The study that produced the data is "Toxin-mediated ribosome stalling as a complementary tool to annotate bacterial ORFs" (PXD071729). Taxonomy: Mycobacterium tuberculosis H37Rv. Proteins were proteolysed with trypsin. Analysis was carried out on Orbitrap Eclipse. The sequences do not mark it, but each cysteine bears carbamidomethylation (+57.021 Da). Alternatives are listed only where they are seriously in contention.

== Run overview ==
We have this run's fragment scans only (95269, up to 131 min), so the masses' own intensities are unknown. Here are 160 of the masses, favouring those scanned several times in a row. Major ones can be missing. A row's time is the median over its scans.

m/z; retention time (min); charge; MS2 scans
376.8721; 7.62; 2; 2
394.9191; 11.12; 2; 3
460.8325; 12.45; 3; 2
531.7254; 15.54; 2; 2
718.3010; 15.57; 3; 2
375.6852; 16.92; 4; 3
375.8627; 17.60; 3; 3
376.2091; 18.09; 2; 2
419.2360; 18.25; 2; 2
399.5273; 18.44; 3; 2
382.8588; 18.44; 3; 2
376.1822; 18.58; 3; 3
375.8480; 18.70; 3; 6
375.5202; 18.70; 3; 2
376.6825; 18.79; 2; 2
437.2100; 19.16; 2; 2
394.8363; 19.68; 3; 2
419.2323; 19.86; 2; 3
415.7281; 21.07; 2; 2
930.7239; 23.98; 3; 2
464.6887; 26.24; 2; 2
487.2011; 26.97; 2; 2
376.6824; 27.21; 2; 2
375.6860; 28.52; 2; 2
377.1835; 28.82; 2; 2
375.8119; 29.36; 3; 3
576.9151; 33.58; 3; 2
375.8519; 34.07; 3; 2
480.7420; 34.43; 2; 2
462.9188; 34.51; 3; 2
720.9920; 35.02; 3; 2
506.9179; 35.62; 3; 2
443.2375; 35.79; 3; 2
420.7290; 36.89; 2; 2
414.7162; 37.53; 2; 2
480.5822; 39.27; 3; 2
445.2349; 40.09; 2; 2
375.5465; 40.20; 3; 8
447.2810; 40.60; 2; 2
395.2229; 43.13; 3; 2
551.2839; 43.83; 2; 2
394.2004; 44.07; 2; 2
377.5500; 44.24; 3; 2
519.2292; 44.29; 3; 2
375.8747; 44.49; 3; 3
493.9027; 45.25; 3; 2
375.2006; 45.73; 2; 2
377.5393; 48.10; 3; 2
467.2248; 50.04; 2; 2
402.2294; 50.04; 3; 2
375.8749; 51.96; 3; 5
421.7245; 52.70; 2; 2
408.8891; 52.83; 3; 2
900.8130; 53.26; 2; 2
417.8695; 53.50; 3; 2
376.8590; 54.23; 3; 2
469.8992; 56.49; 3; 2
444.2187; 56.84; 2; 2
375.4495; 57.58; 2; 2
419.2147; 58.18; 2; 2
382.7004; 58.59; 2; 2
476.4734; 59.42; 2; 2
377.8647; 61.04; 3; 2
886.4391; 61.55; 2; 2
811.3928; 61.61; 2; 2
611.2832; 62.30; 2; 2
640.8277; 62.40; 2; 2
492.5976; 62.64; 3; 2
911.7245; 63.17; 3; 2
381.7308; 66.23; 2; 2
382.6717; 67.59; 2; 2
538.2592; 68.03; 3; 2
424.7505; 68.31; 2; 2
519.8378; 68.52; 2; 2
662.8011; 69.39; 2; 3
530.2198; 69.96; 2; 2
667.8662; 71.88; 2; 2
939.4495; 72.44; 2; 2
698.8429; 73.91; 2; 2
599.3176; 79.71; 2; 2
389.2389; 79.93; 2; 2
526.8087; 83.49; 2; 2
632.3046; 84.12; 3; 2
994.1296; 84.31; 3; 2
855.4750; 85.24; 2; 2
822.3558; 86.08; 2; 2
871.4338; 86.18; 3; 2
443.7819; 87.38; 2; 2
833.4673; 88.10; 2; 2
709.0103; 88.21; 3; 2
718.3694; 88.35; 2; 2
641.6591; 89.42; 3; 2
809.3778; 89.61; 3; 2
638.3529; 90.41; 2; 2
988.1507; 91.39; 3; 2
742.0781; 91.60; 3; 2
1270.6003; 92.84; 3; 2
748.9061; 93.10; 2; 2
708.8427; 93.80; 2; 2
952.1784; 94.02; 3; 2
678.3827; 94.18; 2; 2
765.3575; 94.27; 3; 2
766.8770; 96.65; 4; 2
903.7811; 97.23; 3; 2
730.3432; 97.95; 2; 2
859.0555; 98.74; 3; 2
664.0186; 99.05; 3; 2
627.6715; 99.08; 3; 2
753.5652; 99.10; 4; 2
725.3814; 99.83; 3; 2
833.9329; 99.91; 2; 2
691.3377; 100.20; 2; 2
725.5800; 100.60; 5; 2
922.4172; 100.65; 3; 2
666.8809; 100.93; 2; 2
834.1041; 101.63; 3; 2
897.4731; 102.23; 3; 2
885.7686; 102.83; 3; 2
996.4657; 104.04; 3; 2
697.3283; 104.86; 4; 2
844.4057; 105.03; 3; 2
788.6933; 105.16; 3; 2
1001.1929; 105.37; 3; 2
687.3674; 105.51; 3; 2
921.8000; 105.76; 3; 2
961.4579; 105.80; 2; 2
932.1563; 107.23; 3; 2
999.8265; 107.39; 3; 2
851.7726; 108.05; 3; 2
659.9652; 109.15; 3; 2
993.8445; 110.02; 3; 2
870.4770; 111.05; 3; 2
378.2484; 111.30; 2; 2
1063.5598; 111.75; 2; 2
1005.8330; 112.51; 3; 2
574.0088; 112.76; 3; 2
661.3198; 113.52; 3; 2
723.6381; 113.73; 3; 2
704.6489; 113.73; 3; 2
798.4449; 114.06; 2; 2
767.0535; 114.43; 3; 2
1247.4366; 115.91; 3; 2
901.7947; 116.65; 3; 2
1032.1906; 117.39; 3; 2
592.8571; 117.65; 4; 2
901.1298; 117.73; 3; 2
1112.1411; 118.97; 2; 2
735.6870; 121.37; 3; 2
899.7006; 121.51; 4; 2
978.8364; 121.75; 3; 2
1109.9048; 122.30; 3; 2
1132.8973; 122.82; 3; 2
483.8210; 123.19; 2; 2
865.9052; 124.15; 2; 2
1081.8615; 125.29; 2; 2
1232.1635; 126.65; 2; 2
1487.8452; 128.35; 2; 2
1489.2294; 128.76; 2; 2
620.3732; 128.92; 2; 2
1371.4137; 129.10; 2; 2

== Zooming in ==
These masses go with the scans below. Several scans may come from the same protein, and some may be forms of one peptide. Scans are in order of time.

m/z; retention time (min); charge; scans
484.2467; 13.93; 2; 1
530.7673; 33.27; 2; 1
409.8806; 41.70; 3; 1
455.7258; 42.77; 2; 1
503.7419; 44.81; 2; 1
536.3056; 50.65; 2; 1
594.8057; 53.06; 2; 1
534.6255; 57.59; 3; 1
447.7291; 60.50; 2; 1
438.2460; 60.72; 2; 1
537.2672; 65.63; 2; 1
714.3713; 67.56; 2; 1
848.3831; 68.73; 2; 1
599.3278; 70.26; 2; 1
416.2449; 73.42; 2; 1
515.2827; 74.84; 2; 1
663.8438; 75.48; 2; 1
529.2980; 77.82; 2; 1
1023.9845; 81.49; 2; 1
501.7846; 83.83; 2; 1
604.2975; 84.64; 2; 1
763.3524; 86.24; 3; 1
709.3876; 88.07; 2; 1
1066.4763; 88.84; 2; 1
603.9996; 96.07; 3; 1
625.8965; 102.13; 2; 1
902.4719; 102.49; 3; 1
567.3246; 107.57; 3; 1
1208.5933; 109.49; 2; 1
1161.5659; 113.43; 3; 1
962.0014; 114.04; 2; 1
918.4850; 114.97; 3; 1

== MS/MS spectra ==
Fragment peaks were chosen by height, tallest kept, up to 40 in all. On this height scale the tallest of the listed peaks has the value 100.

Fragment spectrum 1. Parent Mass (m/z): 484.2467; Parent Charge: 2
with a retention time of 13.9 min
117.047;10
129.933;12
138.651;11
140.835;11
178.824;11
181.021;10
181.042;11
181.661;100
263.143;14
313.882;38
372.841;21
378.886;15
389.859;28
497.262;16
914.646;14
Leading candidate: VYAHHGGAR
How sure: more likely than not, 70%
Source protein: Probable helicase HelZ (helZ, I6YCF3), if the peptide is right
What each peak is: 263.143 (b2); 497.262 (y5)

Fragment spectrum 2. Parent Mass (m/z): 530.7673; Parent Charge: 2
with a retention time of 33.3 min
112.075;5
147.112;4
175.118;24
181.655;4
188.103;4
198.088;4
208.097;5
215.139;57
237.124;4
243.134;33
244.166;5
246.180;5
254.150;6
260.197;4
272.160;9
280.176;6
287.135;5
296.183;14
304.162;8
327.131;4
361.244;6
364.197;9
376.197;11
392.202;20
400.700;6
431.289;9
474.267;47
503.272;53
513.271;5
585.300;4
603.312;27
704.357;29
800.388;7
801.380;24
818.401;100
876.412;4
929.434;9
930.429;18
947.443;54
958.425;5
Leading candidate: IENTEGIER
How sure: almost certain, 99%
Source protein: Probable helicase HelZ (helZ, I6YCF3)
What each peak is: 175.118 (y1); 215.139 (a2); 243.134 (b2); 287.135 (y2-NH3); 304.162 (y2); 400.700 (y7-H2O^2); 474.267 (y4); 585.300 (y5-H2O); 603.312 (y5); 704.357 (y6); 800.388 (y7-H2O); 801.380 (y7-NH3); 818.401 (y7); 929.434 (y8-H2O); 947.443 (y8)

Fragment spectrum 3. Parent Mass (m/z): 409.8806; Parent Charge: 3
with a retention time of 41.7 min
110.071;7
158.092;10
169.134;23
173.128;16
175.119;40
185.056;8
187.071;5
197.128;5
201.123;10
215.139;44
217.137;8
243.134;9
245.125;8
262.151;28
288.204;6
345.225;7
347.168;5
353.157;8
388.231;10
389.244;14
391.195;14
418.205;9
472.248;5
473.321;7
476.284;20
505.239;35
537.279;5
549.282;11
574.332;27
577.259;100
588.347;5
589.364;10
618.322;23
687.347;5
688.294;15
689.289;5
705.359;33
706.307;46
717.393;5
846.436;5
Leading candidate: SAHGIAAACTLR
How sure: almost certain, 99%
Source protein: Alpha/beta hydrolase (Rv0272c, P95229)
What each peak is: 110.071 (H immonium); 158.092 (y1-NH3); 175.119 (y1); 288.204 (y2); 353.157 (b4); 537.279 (b6); 549.282 (y4)

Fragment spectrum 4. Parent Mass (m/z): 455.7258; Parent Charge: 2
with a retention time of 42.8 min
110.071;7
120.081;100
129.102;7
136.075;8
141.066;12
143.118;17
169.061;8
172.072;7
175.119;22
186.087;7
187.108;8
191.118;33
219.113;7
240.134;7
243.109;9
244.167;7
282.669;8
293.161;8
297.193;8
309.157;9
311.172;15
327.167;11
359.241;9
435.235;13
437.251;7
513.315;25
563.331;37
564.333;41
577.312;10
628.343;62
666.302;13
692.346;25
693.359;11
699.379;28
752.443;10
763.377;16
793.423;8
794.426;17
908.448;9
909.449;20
Leading candidate: FADAM[+15.9949]AIR
How sure: almost certain, 99%
Source protein: Putative S-adenosyl-L-methionine-dependent methyltransferase Rv0731c (Rv0731c, P9WFI5)
What each peak is: 120.081 (F immonium); 175.119 (y1); 191.118 (a2); 219.113 (b2); 359.241 (y3); 513.315 (y5-CH4SO); 577.312 (y5); 628.343 (y6-CH4SO); 692.346 (y6); 699.379 (y7-CH4SO); 763.377 (y7)
Apparently also in the isolation window: ANGIVDTEPYRK, 3+, precursor 454.91. Ions: 186.087 (b2); 243.109 (b3); 563.331 (y4); 793.423 (y6); 908.448 (y7)

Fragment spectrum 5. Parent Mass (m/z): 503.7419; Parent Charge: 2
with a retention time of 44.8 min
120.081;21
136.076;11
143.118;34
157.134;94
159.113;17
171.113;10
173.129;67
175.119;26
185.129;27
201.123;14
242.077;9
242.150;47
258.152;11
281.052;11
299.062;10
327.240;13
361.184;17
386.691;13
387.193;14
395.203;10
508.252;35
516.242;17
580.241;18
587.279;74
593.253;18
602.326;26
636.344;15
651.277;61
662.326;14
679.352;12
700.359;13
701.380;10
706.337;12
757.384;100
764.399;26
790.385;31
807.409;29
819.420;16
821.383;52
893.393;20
Leading candidate: IDEMIEEK
How sure: about even, 60%
Source protein: Probable helicase HelZ (helZ, I6YCF3), if the peptide is right
What each peak is: 201.123 (a2); 387.193 (y3-H2O); 893.393 (y7)

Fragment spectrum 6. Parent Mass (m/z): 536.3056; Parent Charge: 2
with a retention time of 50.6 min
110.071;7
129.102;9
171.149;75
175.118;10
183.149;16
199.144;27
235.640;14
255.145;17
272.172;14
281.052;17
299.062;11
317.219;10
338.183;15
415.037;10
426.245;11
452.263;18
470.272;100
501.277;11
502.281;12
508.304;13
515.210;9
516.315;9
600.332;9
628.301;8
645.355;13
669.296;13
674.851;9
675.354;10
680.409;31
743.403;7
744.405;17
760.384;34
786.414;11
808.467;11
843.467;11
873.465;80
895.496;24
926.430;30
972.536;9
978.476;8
Leading candidate: VVLDEAQAVK
How sure: almost certain, 99%
Source protein: Probable helicase HelZ (helZ, I6YCF3)
What each peak is: 129.102 (y1-H2O); 171.149 (a2); 199.144 (b2); 317.219 (y3); 516.315 (y5); 645.355 (y6); 760.384 (y7); 873.465 (y8); 972.536 (y9)
Apparently also in the isolation window: SGLSQTHSGAPIPTPR, 3+, precursor 535.95. Ions: 175.118 (y1); 272.172 (y2); 470.272 (y4); 680.409 (y6); 808.467 (y8); 895.496 (y9); 926.430 (b10)

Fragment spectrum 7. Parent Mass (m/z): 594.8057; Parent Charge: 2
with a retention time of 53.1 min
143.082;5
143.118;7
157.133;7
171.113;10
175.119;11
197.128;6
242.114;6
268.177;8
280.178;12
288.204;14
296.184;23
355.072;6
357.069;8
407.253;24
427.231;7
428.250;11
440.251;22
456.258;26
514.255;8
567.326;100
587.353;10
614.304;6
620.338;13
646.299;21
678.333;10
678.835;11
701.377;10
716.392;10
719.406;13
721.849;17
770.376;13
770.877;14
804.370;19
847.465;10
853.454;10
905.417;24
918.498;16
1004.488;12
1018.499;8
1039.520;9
Leading candidate: VALTGTPMENR
How sure: almost certain, 99%
Source protein: Probable helicase HelZ (helZ, I6YCF3)
What each peak is: 143.118 (a2); 171.113 (b2); 175.119 (y1); 646.299 (y5); 804.370 (y7); 905.417 (y8); 1018.499 (y9)
Apparently also in the isolation window: AAVPSGASTGEHEAVELR, 3+, precursor 594.30. Ions: 143.082 (b2); 288.204 (y2); 587.353 (y5); 716.392 (y6); 853.454 (y7); 1039.520 (y9)

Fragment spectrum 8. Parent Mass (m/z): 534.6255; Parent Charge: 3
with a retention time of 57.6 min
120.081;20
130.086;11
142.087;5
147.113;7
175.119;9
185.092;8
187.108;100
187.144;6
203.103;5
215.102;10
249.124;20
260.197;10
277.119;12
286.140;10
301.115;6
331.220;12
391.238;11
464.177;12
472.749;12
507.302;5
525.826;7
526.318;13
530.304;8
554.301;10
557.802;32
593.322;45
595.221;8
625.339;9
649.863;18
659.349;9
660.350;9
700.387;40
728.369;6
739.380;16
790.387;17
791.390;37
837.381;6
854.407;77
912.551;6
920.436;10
Leading candidate: TTTLAGLGAAPTTDRR
How sure: highly likely, 90%
Source protein: Putative S-adenosyl-L-methionine-dependent methyltransferase Rv0731c (Rv0731c, P9WFI5)
What each peak is: 175.119 (y1); 185.092 (b2-H2O); 203.103 (b2); 286.140 (b3-H2O); 331.220 (y2); 472.749 (y9^2); 557.802 (y11^2); 593.322 (y12^2); 649.863 (y13^2); 700.387 (y14^2); 728.369 (y6-NH3)
Apparently also in the isolation window: DVDNAYMIK, 2+, precursor 534.76. Ions: 147.113 (y1); 215.102 (b2); 260.197 (y2); 391.238 (y3); 554.301 (y4); 625.339 (y5); 739.380 (y6); 854.407 (y7)

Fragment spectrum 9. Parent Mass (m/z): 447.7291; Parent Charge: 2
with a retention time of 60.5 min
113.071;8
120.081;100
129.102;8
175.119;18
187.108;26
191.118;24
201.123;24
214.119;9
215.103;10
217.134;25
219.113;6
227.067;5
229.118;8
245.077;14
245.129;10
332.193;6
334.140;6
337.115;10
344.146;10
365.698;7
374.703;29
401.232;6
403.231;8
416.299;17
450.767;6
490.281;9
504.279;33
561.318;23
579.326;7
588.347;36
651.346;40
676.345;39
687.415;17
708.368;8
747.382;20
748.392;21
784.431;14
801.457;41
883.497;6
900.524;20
Relative to scan 4, this peptide measures about 15.99 Da lighter. Shared peaks include scan 4's b2 and y1. Moved by the same mass: scan 4's y5 to 561.318, y6 to 676.345, y7 to 747.382.
Leading candidate: FADAMAIR
How sure: almost certain, 99%
Source protein: Putative S-adenosyl-L-methionine-dependent methyltransferase Rv0731c (Rv0731c, P9WFI5)
What each peak is: 120.081 (F immonium); 175.119 (y1); 191.118 (a2); 219.113 (b2); 334.140 (b3); 490.281 (y4); 561.318 (y5); 676.345 (y6); 747.382 (y7)
Apparently also in the isolation window: FPFTANAK, 2+, precursor 448.24. Ions: 245.129 (b2); 332.193 (y3); 403.231 (y4); 504.279 (y5); 651.346 (y6)

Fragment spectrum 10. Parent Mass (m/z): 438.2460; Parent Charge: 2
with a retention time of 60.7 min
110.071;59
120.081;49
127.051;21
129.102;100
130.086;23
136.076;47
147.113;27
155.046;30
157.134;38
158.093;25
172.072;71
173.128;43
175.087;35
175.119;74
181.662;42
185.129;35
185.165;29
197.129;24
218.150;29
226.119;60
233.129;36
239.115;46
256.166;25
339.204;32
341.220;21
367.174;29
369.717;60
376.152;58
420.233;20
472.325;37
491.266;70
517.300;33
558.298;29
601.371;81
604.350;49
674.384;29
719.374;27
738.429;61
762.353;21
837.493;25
Leading candidate: GNVLAAMAK picked at isotope +1
How sure: almost certain, 99%
Source protein: Probable helicase HelZ (helZ, I6YCF3)
What each peak is: 129.102 (y1-H2O); 130.086 (y1-NH3); 147.113 (y1); 155.046 (b2-NH3); 172.072 (b2); 218.150 (y2); 420.233 (y4); 491.266 (y5); 604.350 (y6)

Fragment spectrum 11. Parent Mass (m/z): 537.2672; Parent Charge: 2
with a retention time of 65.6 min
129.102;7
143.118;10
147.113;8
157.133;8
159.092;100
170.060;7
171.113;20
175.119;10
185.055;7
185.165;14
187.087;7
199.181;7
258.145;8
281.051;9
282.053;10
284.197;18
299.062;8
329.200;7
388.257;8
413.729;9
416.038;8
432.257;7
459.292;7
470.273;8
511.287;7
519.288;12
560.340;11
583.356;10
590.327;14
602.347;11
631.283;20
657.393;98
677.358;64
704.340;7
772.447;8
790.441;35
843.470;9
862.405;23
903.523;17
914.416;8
Leading candidate: DDWPTALQK
How sure: almost certain, 99%
Source protein: Putative S-adenosyl-L-methionine-dependent methyltransferase Rv0731c (Rv0731c, P9WFI5)
What each peak is: 129.102 (y1-H2O); 147.113 (y1); 159.092 (W immonium); 258.145 (y2-NH3); 329.200 (y6^2); 388.257 (y3); 413.729 (y7-NH3^2); 459.292 (y4); 511.287 (int(PTALQ)); 560.340 (y5); 657.393 (y6); 843.470 (y7)
Apparently also in the isolation window: VALLSATGSVR, 2+, precursor 537.32. Ions: 171.113 (b2); 175.119 (y1); 284.197 (b3); 519.288 (y5); 590.327 (y6); 677.358 (y7); 790.441 (y8); 903.523 (y9)

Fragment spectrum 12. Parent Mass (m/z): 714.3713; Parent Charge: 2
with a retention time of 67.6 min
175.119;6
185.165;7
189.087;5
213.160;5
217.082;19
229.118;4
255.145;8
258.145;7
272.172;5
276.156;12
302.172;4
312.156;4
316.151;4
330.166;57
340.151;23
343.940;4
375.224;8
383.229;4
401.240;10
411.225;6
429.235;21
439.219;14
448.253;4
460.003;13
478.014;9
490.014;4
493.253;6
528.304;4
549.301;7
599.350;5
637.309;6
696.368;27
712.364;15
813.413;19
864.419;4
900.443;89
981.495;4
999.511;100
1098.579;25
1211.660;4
Leading candidate: TDLVVSTYTTATR
How sure: almost certain, 99%
Source protein: Probable helicase HelZ (helZ, I6YCF3)
What each peak is: 175.119 (y1); 185.165 (int(LV-CO)); 189.087 (a2); 213.160 (int(LV)); 217.082 (b2); 229.118 (int(DL)); 302.172 (a3); 312.156 (b3-H2O); 330.166 (b3); 401.240 (a4); 411.225 (b4-H2O); 429.235 (b4); 448.253 (y4); 528.304 (b5); 549.301 (y5); 712.364 (y6); 813.413 (y7); 900.443 (y8); 981.495 (y9-H2O); 999.511 (y9); 1098.579 (y10); 1211.660 (y11)

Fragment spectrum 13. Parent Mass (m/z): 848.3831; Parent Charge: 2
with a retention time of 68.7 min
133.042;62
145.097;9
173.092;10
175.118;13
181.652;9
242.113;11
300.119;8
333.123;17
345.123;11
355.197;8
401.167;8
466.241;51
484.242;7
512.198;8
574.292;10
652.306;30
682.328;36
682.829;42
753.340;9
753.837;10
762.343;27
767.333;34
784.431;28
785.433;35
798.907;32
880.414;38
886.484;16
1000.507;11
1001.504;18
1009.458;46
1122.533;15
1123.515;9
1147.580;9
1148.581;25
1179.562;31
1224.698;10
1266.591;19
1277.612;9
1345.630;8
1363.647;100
Leading candidate: TACPSGLELDADGAYR
How sure: almost certain, 99%
Source protein: Probable helicase HelZ (helZ, I6YCF3)
What each peak is: 133.042 (C(cam) immonium); 145.097 (a2); 173.092 (b2); 175.118 (y1); 242.113 (int(PSG)); 333.123 (b3); 345.123 (int(CPS)); 355.197 (int(PSGL)); 466.241 (y4); 484.242 (int(PSGLE)); 652.306 (y6); 682.328 (y13^2); 682.829 (y13^2 13C); 753.340 (y14-H2O^2); 753.837 (y14-NH3^2); 762.343 (y14^2); 767.333 (y7); 880.414 (y8); 1009.458 (y9); 1122.533 (y10); 1179.562 (y11); 1266.591 (y12); 1345.630 (y13-H2O); 1363.647 (y13)
Apparently also in the isolation window: ETSTEFDTPIGAAAER, 2+, precursor 847.90. Ions: 574.292 (y6); 784.431 (y8); 1000.507 (y10); 1147.580 (y11)

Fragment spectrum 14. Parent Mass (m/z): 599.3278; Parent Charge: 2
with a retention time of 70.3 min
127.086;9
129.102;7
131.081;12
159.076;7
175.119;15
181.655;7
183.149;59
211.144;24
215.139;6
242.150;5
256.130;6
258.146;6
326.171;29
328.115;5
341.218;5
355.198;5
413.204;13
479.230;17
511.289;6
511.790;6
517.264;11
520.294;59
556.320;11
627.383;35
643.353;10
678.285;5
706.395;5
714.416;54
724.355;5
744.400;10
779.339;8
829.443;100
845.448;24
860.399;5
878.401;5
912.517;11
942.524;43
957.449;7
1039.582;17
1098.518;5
Leading candidate: SAPLDSPELIR
How sure: almost certain, 99%
Source protein: Probable helicase HelZ (helZ, I6YCF3)
What each peak is: 131.081 (a2); 159.076 (b2); 175.119 (y1); 183.149 (int(PL-CO)); 211.144 (int(PL)); 256.130 (b3); 326.171 (int(PLD)); 413.204 (int(PLDS)); 511.289 (y9-H2O^2); 511.790 (y9-H2O^2 13C); 520.294 (y9^2); 627.383 (y5); 714.416 (y6); 829.443 (y7); 942.524 (y8); 1039.582 (y9)

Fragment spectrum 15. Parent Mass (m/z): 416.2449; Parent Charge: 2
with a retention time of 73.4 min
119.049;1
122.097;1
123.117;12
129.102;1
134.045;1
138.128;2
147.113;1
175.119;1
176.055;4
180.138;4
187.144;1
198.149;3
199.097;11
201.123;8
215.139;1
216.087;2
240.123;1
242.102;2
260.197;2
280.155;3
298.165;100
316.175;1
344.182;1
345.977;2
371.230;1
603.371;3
Leading candidate: DLTLELK
How sure: highly likely, 90%
Source protein: GTPase Obg (obg, P9WMT1)
What each peak is: 129.102 (y1-H2O); 147.113 (y1); 201.123 (a2); 260.197 (y2); 371.230 (y3-H2O); 603.371 (y5)

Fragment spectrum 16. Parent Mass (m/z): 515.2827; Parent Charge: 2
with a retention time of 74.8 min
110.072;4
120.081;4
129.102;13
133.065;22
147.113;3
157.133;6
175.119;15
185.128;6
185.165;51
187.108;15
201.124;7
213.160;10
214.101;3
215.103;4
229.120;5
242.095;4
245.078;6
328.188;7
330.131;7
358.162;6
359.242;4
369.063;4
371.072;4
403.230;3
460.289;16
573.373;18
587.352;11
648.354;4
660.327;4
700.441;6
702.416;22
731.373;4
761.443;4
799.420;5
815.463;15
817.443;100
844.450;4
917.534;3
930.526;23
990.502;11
Leading candidate: [+42.0106]-VDAEIVVSR
How sure: highly likely, 90%
Could also be: DVDLALVER (less likely, 10%)
The evidence is split between these peptides.
Source protein: Uncharacterized protein (ERS007739_04567, A0A654ZGY7)
What each peak is, assuming the first: 175.119 (y1); 229.120 (a2); 460.289 (y4); 573.373 (y5); 702.416 (y6)
Apparently also in the isolation window: VLDELTLAR, 2+, precursor 515.30. Ions: 213.160 (b2); 328.188 (b3); 359.242 (y3); 817.443 (y7); 930.526 (y8)

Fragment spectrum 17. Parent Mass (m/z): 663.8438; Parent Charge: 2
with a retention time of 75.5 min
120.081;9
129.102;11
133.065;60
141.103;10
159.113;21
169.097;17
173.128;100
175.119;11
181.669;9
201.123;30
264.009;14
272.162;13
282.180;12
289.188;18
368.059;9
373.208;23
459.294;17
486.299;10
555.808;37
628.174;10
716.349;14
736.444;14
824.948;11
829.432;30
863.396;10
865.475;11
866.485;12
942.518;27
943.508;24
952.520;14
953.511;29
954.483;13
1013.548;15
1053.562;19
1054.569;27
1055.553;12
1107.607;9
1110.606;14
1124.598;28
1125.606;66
Leading candidate: TDPAIIDDLPEK
How sure: almost certain, 99%
Source protein: Probable helicase HelZ (helZ, I6YCF3)
What each peak is: 129.102 (y1-H2O); 282.180 (int(PAI)); 373.208 (y3); 486.299 (y4); 555.808 (y10^2); 716.349 (y6); 829.432 (y7); 942.518 (y8); 954.483 (b9); 1013.548 (y9); 1110.606 (y10)

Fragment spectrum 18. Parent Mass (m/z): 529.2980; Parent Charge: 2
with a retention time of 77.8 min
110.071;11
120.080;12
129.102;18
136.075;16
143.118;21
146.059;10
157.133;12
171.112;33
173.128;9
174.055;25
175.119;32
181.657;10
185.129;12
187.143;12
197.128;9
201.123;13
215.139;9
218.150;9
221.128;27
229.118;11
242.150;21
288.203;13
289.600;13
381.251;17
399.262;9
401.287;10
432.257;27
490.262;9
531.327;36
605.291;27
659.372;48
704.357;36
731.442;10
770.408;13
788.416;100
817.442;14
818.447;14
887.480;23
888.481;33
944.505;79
Leading candidate: LGVEEELLR
How sure: almost certain, 99%
Source protein: GTPase Obg (obg, P9WMT1)
What each peak is: 143.118 (a2); 171.112 (b2); 175.119 (y1); 201.123 (int(VE-CO)); 229.118 (int(VE)); 288.203 (y2); 401.287 (y3); 659.372 (y5); 788.416 (y6); 887.480 (y7); 944.505 (y8)

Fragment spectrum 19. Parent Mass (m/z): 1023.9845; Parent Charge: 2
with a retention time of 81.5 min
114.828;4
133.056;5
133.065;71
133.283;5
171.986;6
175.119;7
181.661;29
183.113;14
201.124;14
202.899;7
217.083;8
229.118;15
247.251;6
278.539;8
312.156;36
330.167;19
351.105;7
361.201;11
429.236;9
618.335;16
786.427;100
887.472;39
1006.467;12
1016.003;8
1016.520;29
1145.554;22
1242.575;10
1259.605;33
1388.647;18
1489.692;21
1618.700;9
Leading candidate: LSEVETENEETPAGSLWR
How sure: almost certain, 99%
Source protein: Probable helicase HelZ (helZ, I6YCF3)
What each peak is: 175.119 (y1); 183.113 (b2-H2O); 201.124 (b2); 217.083 (int(SE)); 229.118 (int(EV)); 312.156 (b3-H2O); 330.167 (b3); 361.201 (y2); 429.236 (b4); 618.335 (y5); 786.427 (y7); 887.472 (y8); 1016.520 (y9); 1145.554 (y10); 1242.575 (y11-NH3); 1259.605 (y11); 1388.647 (y12); 1489.692 (y13)

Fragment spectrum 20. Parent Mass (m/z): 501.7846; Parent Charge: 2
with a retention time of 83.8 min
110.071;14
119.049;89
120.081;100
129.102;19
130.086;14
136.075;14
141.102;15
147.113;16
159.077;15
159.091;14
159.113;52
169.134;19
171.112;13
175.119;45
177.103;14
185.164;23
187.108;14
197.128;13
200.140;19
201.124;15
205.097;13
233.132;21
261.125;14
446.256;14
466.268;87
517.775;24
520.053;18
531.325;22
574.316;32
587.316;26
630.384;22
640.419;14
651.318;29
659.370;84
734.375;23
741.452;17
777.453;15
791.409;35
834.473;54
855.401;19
Leading candidate: APGFALLGEK
How sure: almost certain, 99%
Source protein: GTPase Obg (obg, P9WMT1)
What each peak is: 120.081 (F immonium); 129.102 (y1-H2O); 130.086 (y1-NH3); 141.102 (a2); 147.113 (y1); 466.268 (y9^2); 630.384 (y6); 777.453 (y7); 834.473 (y8)

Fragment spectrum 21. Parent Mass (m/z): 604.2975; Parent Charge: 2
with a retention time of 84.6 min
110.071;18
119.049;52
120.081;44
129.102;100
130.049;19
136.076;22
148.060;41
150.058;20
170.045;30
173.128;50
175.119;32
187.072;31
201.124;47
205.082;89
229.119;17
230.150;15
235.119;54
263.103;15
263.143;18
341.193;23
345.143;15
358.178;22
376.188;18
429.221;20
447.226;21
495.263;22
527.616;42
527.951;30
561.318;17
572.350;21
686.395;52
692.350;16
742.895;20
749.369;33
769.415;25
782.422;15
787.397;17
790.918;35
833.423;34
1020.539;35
Leading candidate: EVFALSEGAVGE
How sure: highly likely, 90%
Source protein: Probable helicase HelZ (helZ, I6YCF3)
What each peak is: 120.081 (F immonium); 130.049 (y1-H2O); 148.060 (y1); 187.072 (y2-H2O); 201.124 (a2); 205.082 (y2); 229.119 (b2); 345.143 (int(SEGA)); 358.178 (b3-H2O); 376.188 (b3); 447.226 (b4)

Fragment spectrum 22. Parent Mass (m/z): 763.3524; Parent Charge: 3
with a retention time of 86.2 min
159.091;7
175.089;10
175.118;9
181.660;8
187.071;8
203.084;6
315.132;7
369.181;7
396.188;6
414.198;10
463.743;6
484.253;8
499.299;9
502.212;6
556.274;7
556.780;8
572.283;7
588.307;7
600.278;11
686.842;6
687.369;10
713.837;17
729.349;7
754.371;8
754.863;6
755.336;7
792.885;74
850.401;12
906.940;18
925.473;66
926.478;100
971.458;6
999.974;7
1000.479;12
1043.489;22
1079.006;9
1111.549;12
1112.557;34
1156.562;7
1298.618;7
Leading candidate: MASGELDPDELAEDEANGLRR
How sure: highly likely, 90%
Source protein: Putative S-adenosyl-L-methionine-dependent methyltransferase Rv0731c (Rv0731c, P9WFI5)
What each peak is: 175.089 (a2); 175.118 (y1); 203.084 (b2); 315.132 (int(EAN)); 556.780 (y10-H2O^2); 686.842 (y12^2); 792.885 (y14^2); 850.401 (y15^2); 906.940 (y16^2); 971.458 (y17^2); 999.974 (y18^2); 1000.479 (y18^2 13C); 1043.489 (y19^2); 1079.006 (y20^2); 1112.557 (y10-H2O)
Apparently also in the isolation window: VGAGEWPVDDNPLR, 2+, precursor 762.88. Ions: 414.198 (b5); 499.299 (y4); 600.278 (b6); 729.349 (y6); 925.473 (y8); 1111.549 (y9)

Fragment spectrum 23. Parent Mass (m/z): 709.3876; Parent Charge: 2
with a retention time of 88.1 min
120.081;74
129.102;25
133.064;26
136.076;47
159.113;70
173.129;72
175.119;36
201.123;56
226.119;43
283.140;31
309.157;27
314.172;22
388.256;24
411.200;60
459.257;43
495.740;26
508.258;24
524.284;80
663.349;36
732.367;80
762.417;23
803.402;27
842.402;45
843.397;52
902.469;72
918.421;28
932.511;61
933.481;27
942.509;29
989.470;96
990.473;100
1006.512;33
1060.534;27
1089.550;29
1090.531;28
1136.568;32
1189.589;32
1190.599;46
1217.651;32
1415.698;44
Leading candidate: TVADVGLVGFPSAGK
How sure: highly likely, 90%
Source protein: GTPase Obg (obg, P9WMT1)
What each peak is: 120.081 (F immonium); 129.102 (y1-H2O); 173.129 (a2); 201.123 (b2); 459.257 (y5); 663.349 (y7); 762.417 (y8); 932.511 (y10); 1217.651 (y13)

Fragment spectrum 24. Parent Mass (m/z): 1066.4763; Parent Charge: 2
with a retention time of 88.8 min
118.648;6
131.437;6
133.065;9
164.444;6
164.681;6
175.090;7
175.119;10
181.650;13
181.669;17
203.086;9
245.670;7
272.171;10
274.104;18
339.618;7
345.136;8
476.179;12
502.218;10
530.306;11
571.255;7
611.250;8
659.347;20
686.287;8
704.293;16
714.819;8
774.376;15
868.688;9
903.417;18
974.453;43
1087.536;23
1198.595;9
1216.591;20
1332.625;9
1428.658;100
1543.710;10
Leading candidate: MASGELDPDELAEDEANGLR
How sure: almost certain, 99%
Source protein: Putative S-adenosyl-L-methionine-dependent methyltransferase Rv0731c (Rv0731c, P9WFI5)
What each peak is: 175.090 (a2); 175.119 (y1); 203.086 (b2); 274.104 (int(SGE)); 476.179 (b5); 530.306 (y5); 571.255 (b6-H2O); 659.347 (y6); 686.287 (b7-H2O); 704.293 (b7); 774.376 (y7); 903.417 (y8); 974.453 (y9); 1087.536 (y10); 1216.591 (y11); 1428.658 (y13); 1543.710 (y14)

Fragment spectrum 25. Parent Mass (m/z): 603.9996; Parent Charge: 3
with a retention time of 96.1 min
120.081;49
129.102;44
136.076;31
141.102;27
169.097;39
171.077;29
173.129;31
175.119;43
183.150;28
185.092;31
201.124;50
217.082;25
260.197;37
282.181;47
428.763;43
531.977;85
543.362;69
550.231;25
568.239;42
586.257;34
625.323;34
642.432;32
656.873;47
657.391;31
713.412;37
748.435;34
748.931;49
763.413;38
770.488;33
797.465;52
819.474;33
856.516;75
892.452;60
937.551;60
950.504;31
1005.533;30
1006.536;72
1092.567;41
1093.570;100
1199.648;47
Relative to scan 17, this peptide measures about 483.30 Da heavier. Moved by the same mass, divided by the ion's charge: scan 17's y3 to 856.516 (y7 here), y6 to 1199.648 (y10 here), y10^2 to 797.465 (y14^2 here).
Leading candidate: TDPAIIDDLPEKIEIK
How sure: highly likely, 90%
Source protein: Probable helicase HelZ (helZ, I6YCF3)
What each peak is: 129.102 (y1-H2O); 217.082 (b2); 260.197 (y2); 282.181 (int(PAI)); 428.763 (y7^2); 531.977 (y14^3); 625.323 (int(PAIIDD)); 656.873 (y11^2); 713.412 (y12^2); 748.931 (y13^2); 797.465 (y14^2); 856.516 (y7); 1199.648 (y10)

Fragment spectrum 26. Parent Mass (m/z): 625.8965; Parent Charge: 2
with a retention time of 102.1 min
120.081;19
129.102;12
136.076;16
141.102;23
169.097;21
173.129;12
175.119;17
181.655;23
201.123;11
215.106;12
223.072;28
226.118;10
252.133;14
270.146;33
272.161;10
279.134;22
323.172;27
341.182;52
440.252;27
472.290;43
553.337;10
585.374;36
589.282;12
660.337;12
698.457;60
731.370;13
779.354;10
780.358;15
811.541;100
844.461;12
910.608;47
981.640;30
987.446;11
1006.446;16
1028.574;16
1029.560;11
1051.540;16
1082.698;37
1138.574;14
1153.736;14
Leading candidate: PATAVLLLPSLR
How sure: almost certain, 99%
Source protein: Probable helicase HelZ (helZ, I6YCF3)
What each peak is: 141.102 (a2); 169.097 (b2); 173.129 (int(SL-CO)); 175.119 (y1); 201.123 (int(SL)); 252.133 (b3-H2O); 270.146 (b3); 272.161 (int(TAV)); 323.172 (b4-H2O); 341.182 (b4); 440.252 (b5); 472.290 (y4); 553.337 (b6); 585.374 (y5); 698.457 (y6); 811.541 (y7); 910.608 (y8); 981.640 (y9); 1082.698 (y10); 1153.736 (y11)

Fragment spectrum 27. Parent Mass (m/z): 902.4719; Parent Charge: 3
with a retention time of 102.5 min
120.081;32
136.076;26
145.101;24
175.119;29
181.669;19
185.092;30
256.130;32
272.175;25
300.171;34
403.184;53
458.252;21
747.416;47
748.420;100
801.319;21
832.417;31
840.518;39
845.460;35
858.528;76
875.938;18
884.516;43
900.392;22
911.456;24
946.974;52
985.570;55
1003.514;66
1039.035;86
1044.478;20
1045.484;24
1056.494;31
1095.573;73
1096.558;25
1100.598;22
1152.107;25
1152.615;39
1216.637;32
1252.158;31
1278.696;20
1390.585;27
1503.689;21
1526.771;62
Leading candidate: TTAEILALAASHPDDVDTPLEVTAVR
How sure: almost certain, 99%
Source protein: Probable helicase HelZ (helZ, I6YCF3)
What each peak is: 175.119 (y1); 185.092 (b2-H2O); 256.130 (b3-H2O); 403.184 (b4); 832.417 (y15^2); 875.938 (y16^2); 884.516 (b9); 911.456 (b18^2); 946.974 (y18^2); 985.570 (y9); 1003.514 (y19^2); 1039.035 (y20^2); 1095.573 (y21^2); 1100.598 (y10); 1152.107 (y22^2); 1152.615 (y22^2 13C); 1252.158 (y24^2); 1526.771 (y14)

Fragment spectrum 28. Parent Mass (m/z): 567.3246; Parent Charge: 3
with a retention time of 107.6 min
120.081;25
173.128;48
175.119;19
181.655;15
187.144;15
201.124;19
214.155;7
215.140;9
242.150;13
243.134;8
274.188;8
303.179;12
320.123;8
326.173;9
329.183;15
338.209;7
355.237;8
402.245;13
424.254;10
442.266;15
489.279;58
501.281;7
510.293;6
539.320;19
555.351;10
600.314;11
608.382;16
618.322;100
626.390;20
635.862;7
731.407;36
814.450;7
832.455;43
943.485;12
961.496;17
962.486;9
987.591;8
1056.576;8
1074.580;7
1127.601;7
Leading candidate: TVQLLALETLESVQR
How sure: almost certain, 99%
Source protein: Probable helicase HelZ (helZ, I6YCF3)
What each peak is: 173.128 (a2); 175.119 (y1); 187.144 (int(TL-CO)); 201.124 (b2); 214.155 (int(QL-CO)); 215.140 (int(TL)); 242.150 (int(QL)); 243.134 (int(LE)); 303.179 (y2); 329.183 (b3); 355.237 (int(QLL)); 402.245 (y3); 424.254 (b4-H2O); 442.266 (b4); 489.279 (y4); 555.351 (b5); 600.314 (y5-H2O); 608.382 (b6-H2O); 618.322 (y5); 626.390 (b6); 731.407 (y6); 814.450 (y7-H2O); 832.455 (y7); 943.485 (y8-H2O); 961.496 (y8); 1056.576 (y9-H2O); 1074.580 (y9); 1127.601 (y10-H2O)

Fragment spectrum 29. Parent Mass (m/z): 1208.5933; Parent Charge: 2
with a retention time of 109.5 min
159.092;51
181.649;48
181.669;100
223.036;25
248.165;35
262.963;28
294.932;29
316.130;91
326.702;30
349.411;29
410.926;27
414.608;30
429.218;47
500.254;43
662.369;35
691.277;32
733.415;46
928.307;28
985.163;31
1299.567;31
Leading candidate: WELAVGDDPLSEEEIAALTETK
How sure: highly likely, 90%
Source protein: Probable helicase HelZ (helZ, I6YCF3)
What each peak is: 159.092 (W immonium); 248.165 (y2); 316.130 (b2); 429.218 (b3); 500.254 (b4); 662.369 (y6); 733.415 (y7)

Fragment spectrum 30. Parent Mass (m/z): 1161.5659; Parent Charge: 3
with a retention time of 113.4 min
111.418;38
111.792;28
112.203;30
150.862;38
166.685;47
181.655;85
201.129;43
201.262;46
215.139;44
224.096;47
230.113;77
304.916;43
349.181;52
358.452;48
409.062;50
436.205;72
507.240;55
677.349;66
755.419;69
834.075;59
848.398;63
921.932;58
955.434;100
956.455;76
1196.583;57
Leading candidate: ITCPALVLNAEADTGIFPSDAQ[+0.9840]QIYDGLASSDK picked at isotope +1
How sure: about even, 40%
Could also be: ITCPALVLNAEADTGIFPSDAQQIYDGLASSDK picked at isotope +2 (less likely, 35%); ITCPALVLN[+0.9840]AEADTGIFPSDAQQIYDGLASSDK picked at isotope +1 (less likely, 10%)
The extra dalton could be deamidation or an isotope peak.
Source protein: Alpha/beta hydrolase (Rv0272c, P95229)
What each peak is, assuming the first: 215.139 (b2); 436.205 (y4); 507.240 (y5); 677.349 (y7); 755.419 (b7); 848.398 (y16^2); 921.932 (y17^2); 955.434 (y9); 1196.583 (y11)

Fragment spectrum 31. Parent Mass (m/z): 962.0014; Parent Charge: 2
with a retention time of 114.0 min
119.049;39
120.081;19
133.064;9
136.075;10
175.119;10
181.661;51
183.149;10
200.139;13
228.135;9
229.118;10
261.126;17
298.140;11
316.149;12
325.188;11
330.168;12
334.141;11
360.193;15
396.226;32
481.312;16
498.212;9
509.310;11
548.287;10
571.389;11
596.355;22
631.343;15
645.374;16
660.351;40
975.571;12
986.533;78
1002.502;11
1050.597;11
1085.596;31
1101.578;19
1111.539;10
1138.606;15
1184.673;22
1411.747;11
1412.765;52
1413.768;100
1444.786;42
Leading candidate: LSDYPYVVPLIDLEMR
How sure: highly likely, 90%
Source protein: Uncharacterized protein Rv2629 (Rv2629, P9WL63)
What each peak is: 136.075 (Y immonium); 175.119 (y1); 298.140 (b3-H2O); 316.149 (b3); 360.193 (int(PYV)); 548.287 (y4); 986.533 (y8); 1085.596 (y9); 1184.673 (y10); 1444.786 (y12)

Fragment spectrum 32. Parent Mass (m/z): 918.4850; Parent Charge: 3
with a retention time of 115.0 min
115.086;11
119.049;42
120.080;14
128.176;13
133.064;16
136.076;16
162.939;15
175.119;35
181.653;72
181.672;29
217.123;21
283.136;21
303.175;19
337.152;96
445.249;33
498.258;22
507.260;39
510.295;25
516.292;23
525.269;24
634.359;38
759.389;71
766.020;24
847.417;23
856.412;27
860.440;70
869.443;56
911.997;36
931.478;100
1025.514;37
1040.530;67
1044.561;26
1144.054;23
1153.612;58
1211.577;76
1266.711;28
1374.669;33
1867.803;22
Leading candidate: IPEGITTEQALLLTDNLATGWAAAQR
How sure: almost certain, 99%
Source protein: Probable zinc-binding alcohol dehydrogenase Rv1895 (Rv1895, O07737)
What each peak is: 175.119 (y1); 303.175 (y2); 445.249 (y4); 498.258 (int(PEGIT)); 510.295 (b5); 516.292 (y5); 759.389 (y7); 860.440 (y8); 931.478 (y9); 1040.530 (b10); 1044.561 (y10); 1153.612 (b11); 1266.711 (b12); 1374.669 (y13)

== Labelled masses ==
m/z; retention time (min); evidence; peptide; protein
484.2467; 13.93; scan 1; VYAHHGGAR (uncertain); helZ, if the peptide is right
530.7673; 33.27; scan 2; IENTEGIER; helZ
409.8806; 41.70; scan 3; SAHGIAAACTLR; Alpha/beta hydrolase (P95229)
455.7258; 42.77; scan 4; FADAM[+15.9949]AIR; Rv0731c
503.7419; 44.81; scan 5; IDEMIEEK (uncertain); helZ, if the peptide is right
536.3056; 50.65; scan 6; VVLDEAQAVK; helZ
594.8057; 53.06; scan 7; VALTGTPMENR; helZ
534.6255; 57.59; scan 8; TTTLAGLGAAPTTDRR; Rv0731c
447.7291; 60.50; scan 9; FADAMAIR; Rv0731c
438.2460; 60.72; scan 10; GNVLAAMAK picked at isotope +1; helZ
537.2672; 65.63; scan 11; DDWPTALQK; Rv0731c
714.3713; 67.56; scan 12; TDLVVSTYTTATR; helZ
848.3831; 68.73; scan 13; TACPSGLELDADGAYR; helZ
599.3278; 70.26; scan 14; SAPLDSPELIR; helZ
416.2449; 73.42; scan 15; DLTLELK; obg
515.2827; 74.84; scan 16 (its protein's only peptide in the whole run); [+42.0106]-VDAEIVVSR; Uncharacterized protein (A0A654ZGY7) (rests on one peptide)
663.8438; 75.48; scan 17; TDPAIIDDLPEK; helZ
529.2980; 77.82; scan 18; LGVEEELLR; obg
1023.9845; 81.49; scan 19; LSEVETENEETPAGSLWR; helZ
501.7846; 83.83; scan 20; APGFALLGEK; obg
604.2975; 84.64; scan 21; EVFALSEGAVGE; helZ
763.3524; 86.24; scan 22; MASGELDPDELAEDEANGLRR; Rv0731c
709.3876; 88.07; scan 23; TVADVGLVGFPSAGK; obg
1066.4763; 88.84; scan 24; MASGELDPDELAEDEANGLR; Rv0731c
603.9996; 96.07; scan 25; TDPAIIDDLPEKIEIK; helZ
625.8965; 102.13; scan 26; PATAVLLLPSLR; helZ
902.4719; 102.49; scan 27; TTAEILALAASHPDDVDTPLEVTAVR; helZ
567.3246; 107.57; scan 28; TVQLLALETLESVQR; helZ
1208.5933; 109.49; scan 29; WELAVGDDPLSEEEIAALTETK; helZ
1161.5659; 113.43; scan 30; ITCPALVLNAEADTGIFPSDAQ[+0.9840]QIYDGLASSDK picked at isotope +1 (uncertain); Alpha/beta hydrolase (P95229)
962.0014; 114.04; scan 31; LSDYPYVVPLIDLEMR; Rv2629
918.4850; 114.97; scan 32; IPEGITTEQALLLTDNLATGWAAAQR; Rv1895

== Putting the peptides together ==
- Scans 2, 6, 7, 10, 12, 13, 14, 17, 19, 21, 25, 26, 27, 28 and 29: 15 peptides of Probable helicase HelZ (helZ, I6YCF3). These scans cover residues 55-77, 275-292, 350-365, 423-444, 478-503, 565-579, 634-646, 659-668, 687-697, 753-768, 792-800, 802-810 and 1002-1013 of its 1013 residues. Scans 1 and 5 may belong here too.
- Scans 3 and 30: 2 peptides of Alpha/beta hydrolase (Rv0272c, P95229). These scans cover residues 279-290 and 312-344 of its 377 residues.
- Scans 4, 8, 9, 11, 22 and 24: 5 peptides of Putative S-adenosyl-L-methionine-dependent methyltransferase Rv0731c (Rv0731c, P9WFI5). These scans cover residues 62-90, 144-159 and 167-175 of its 318 residues.
- Scans 15, 18, 20 and 23: 4 peptides of GTPase Obg (obg, P9WMT1). These scans cover residues 137-146, 151-172 and 408-416 of its 479 residues.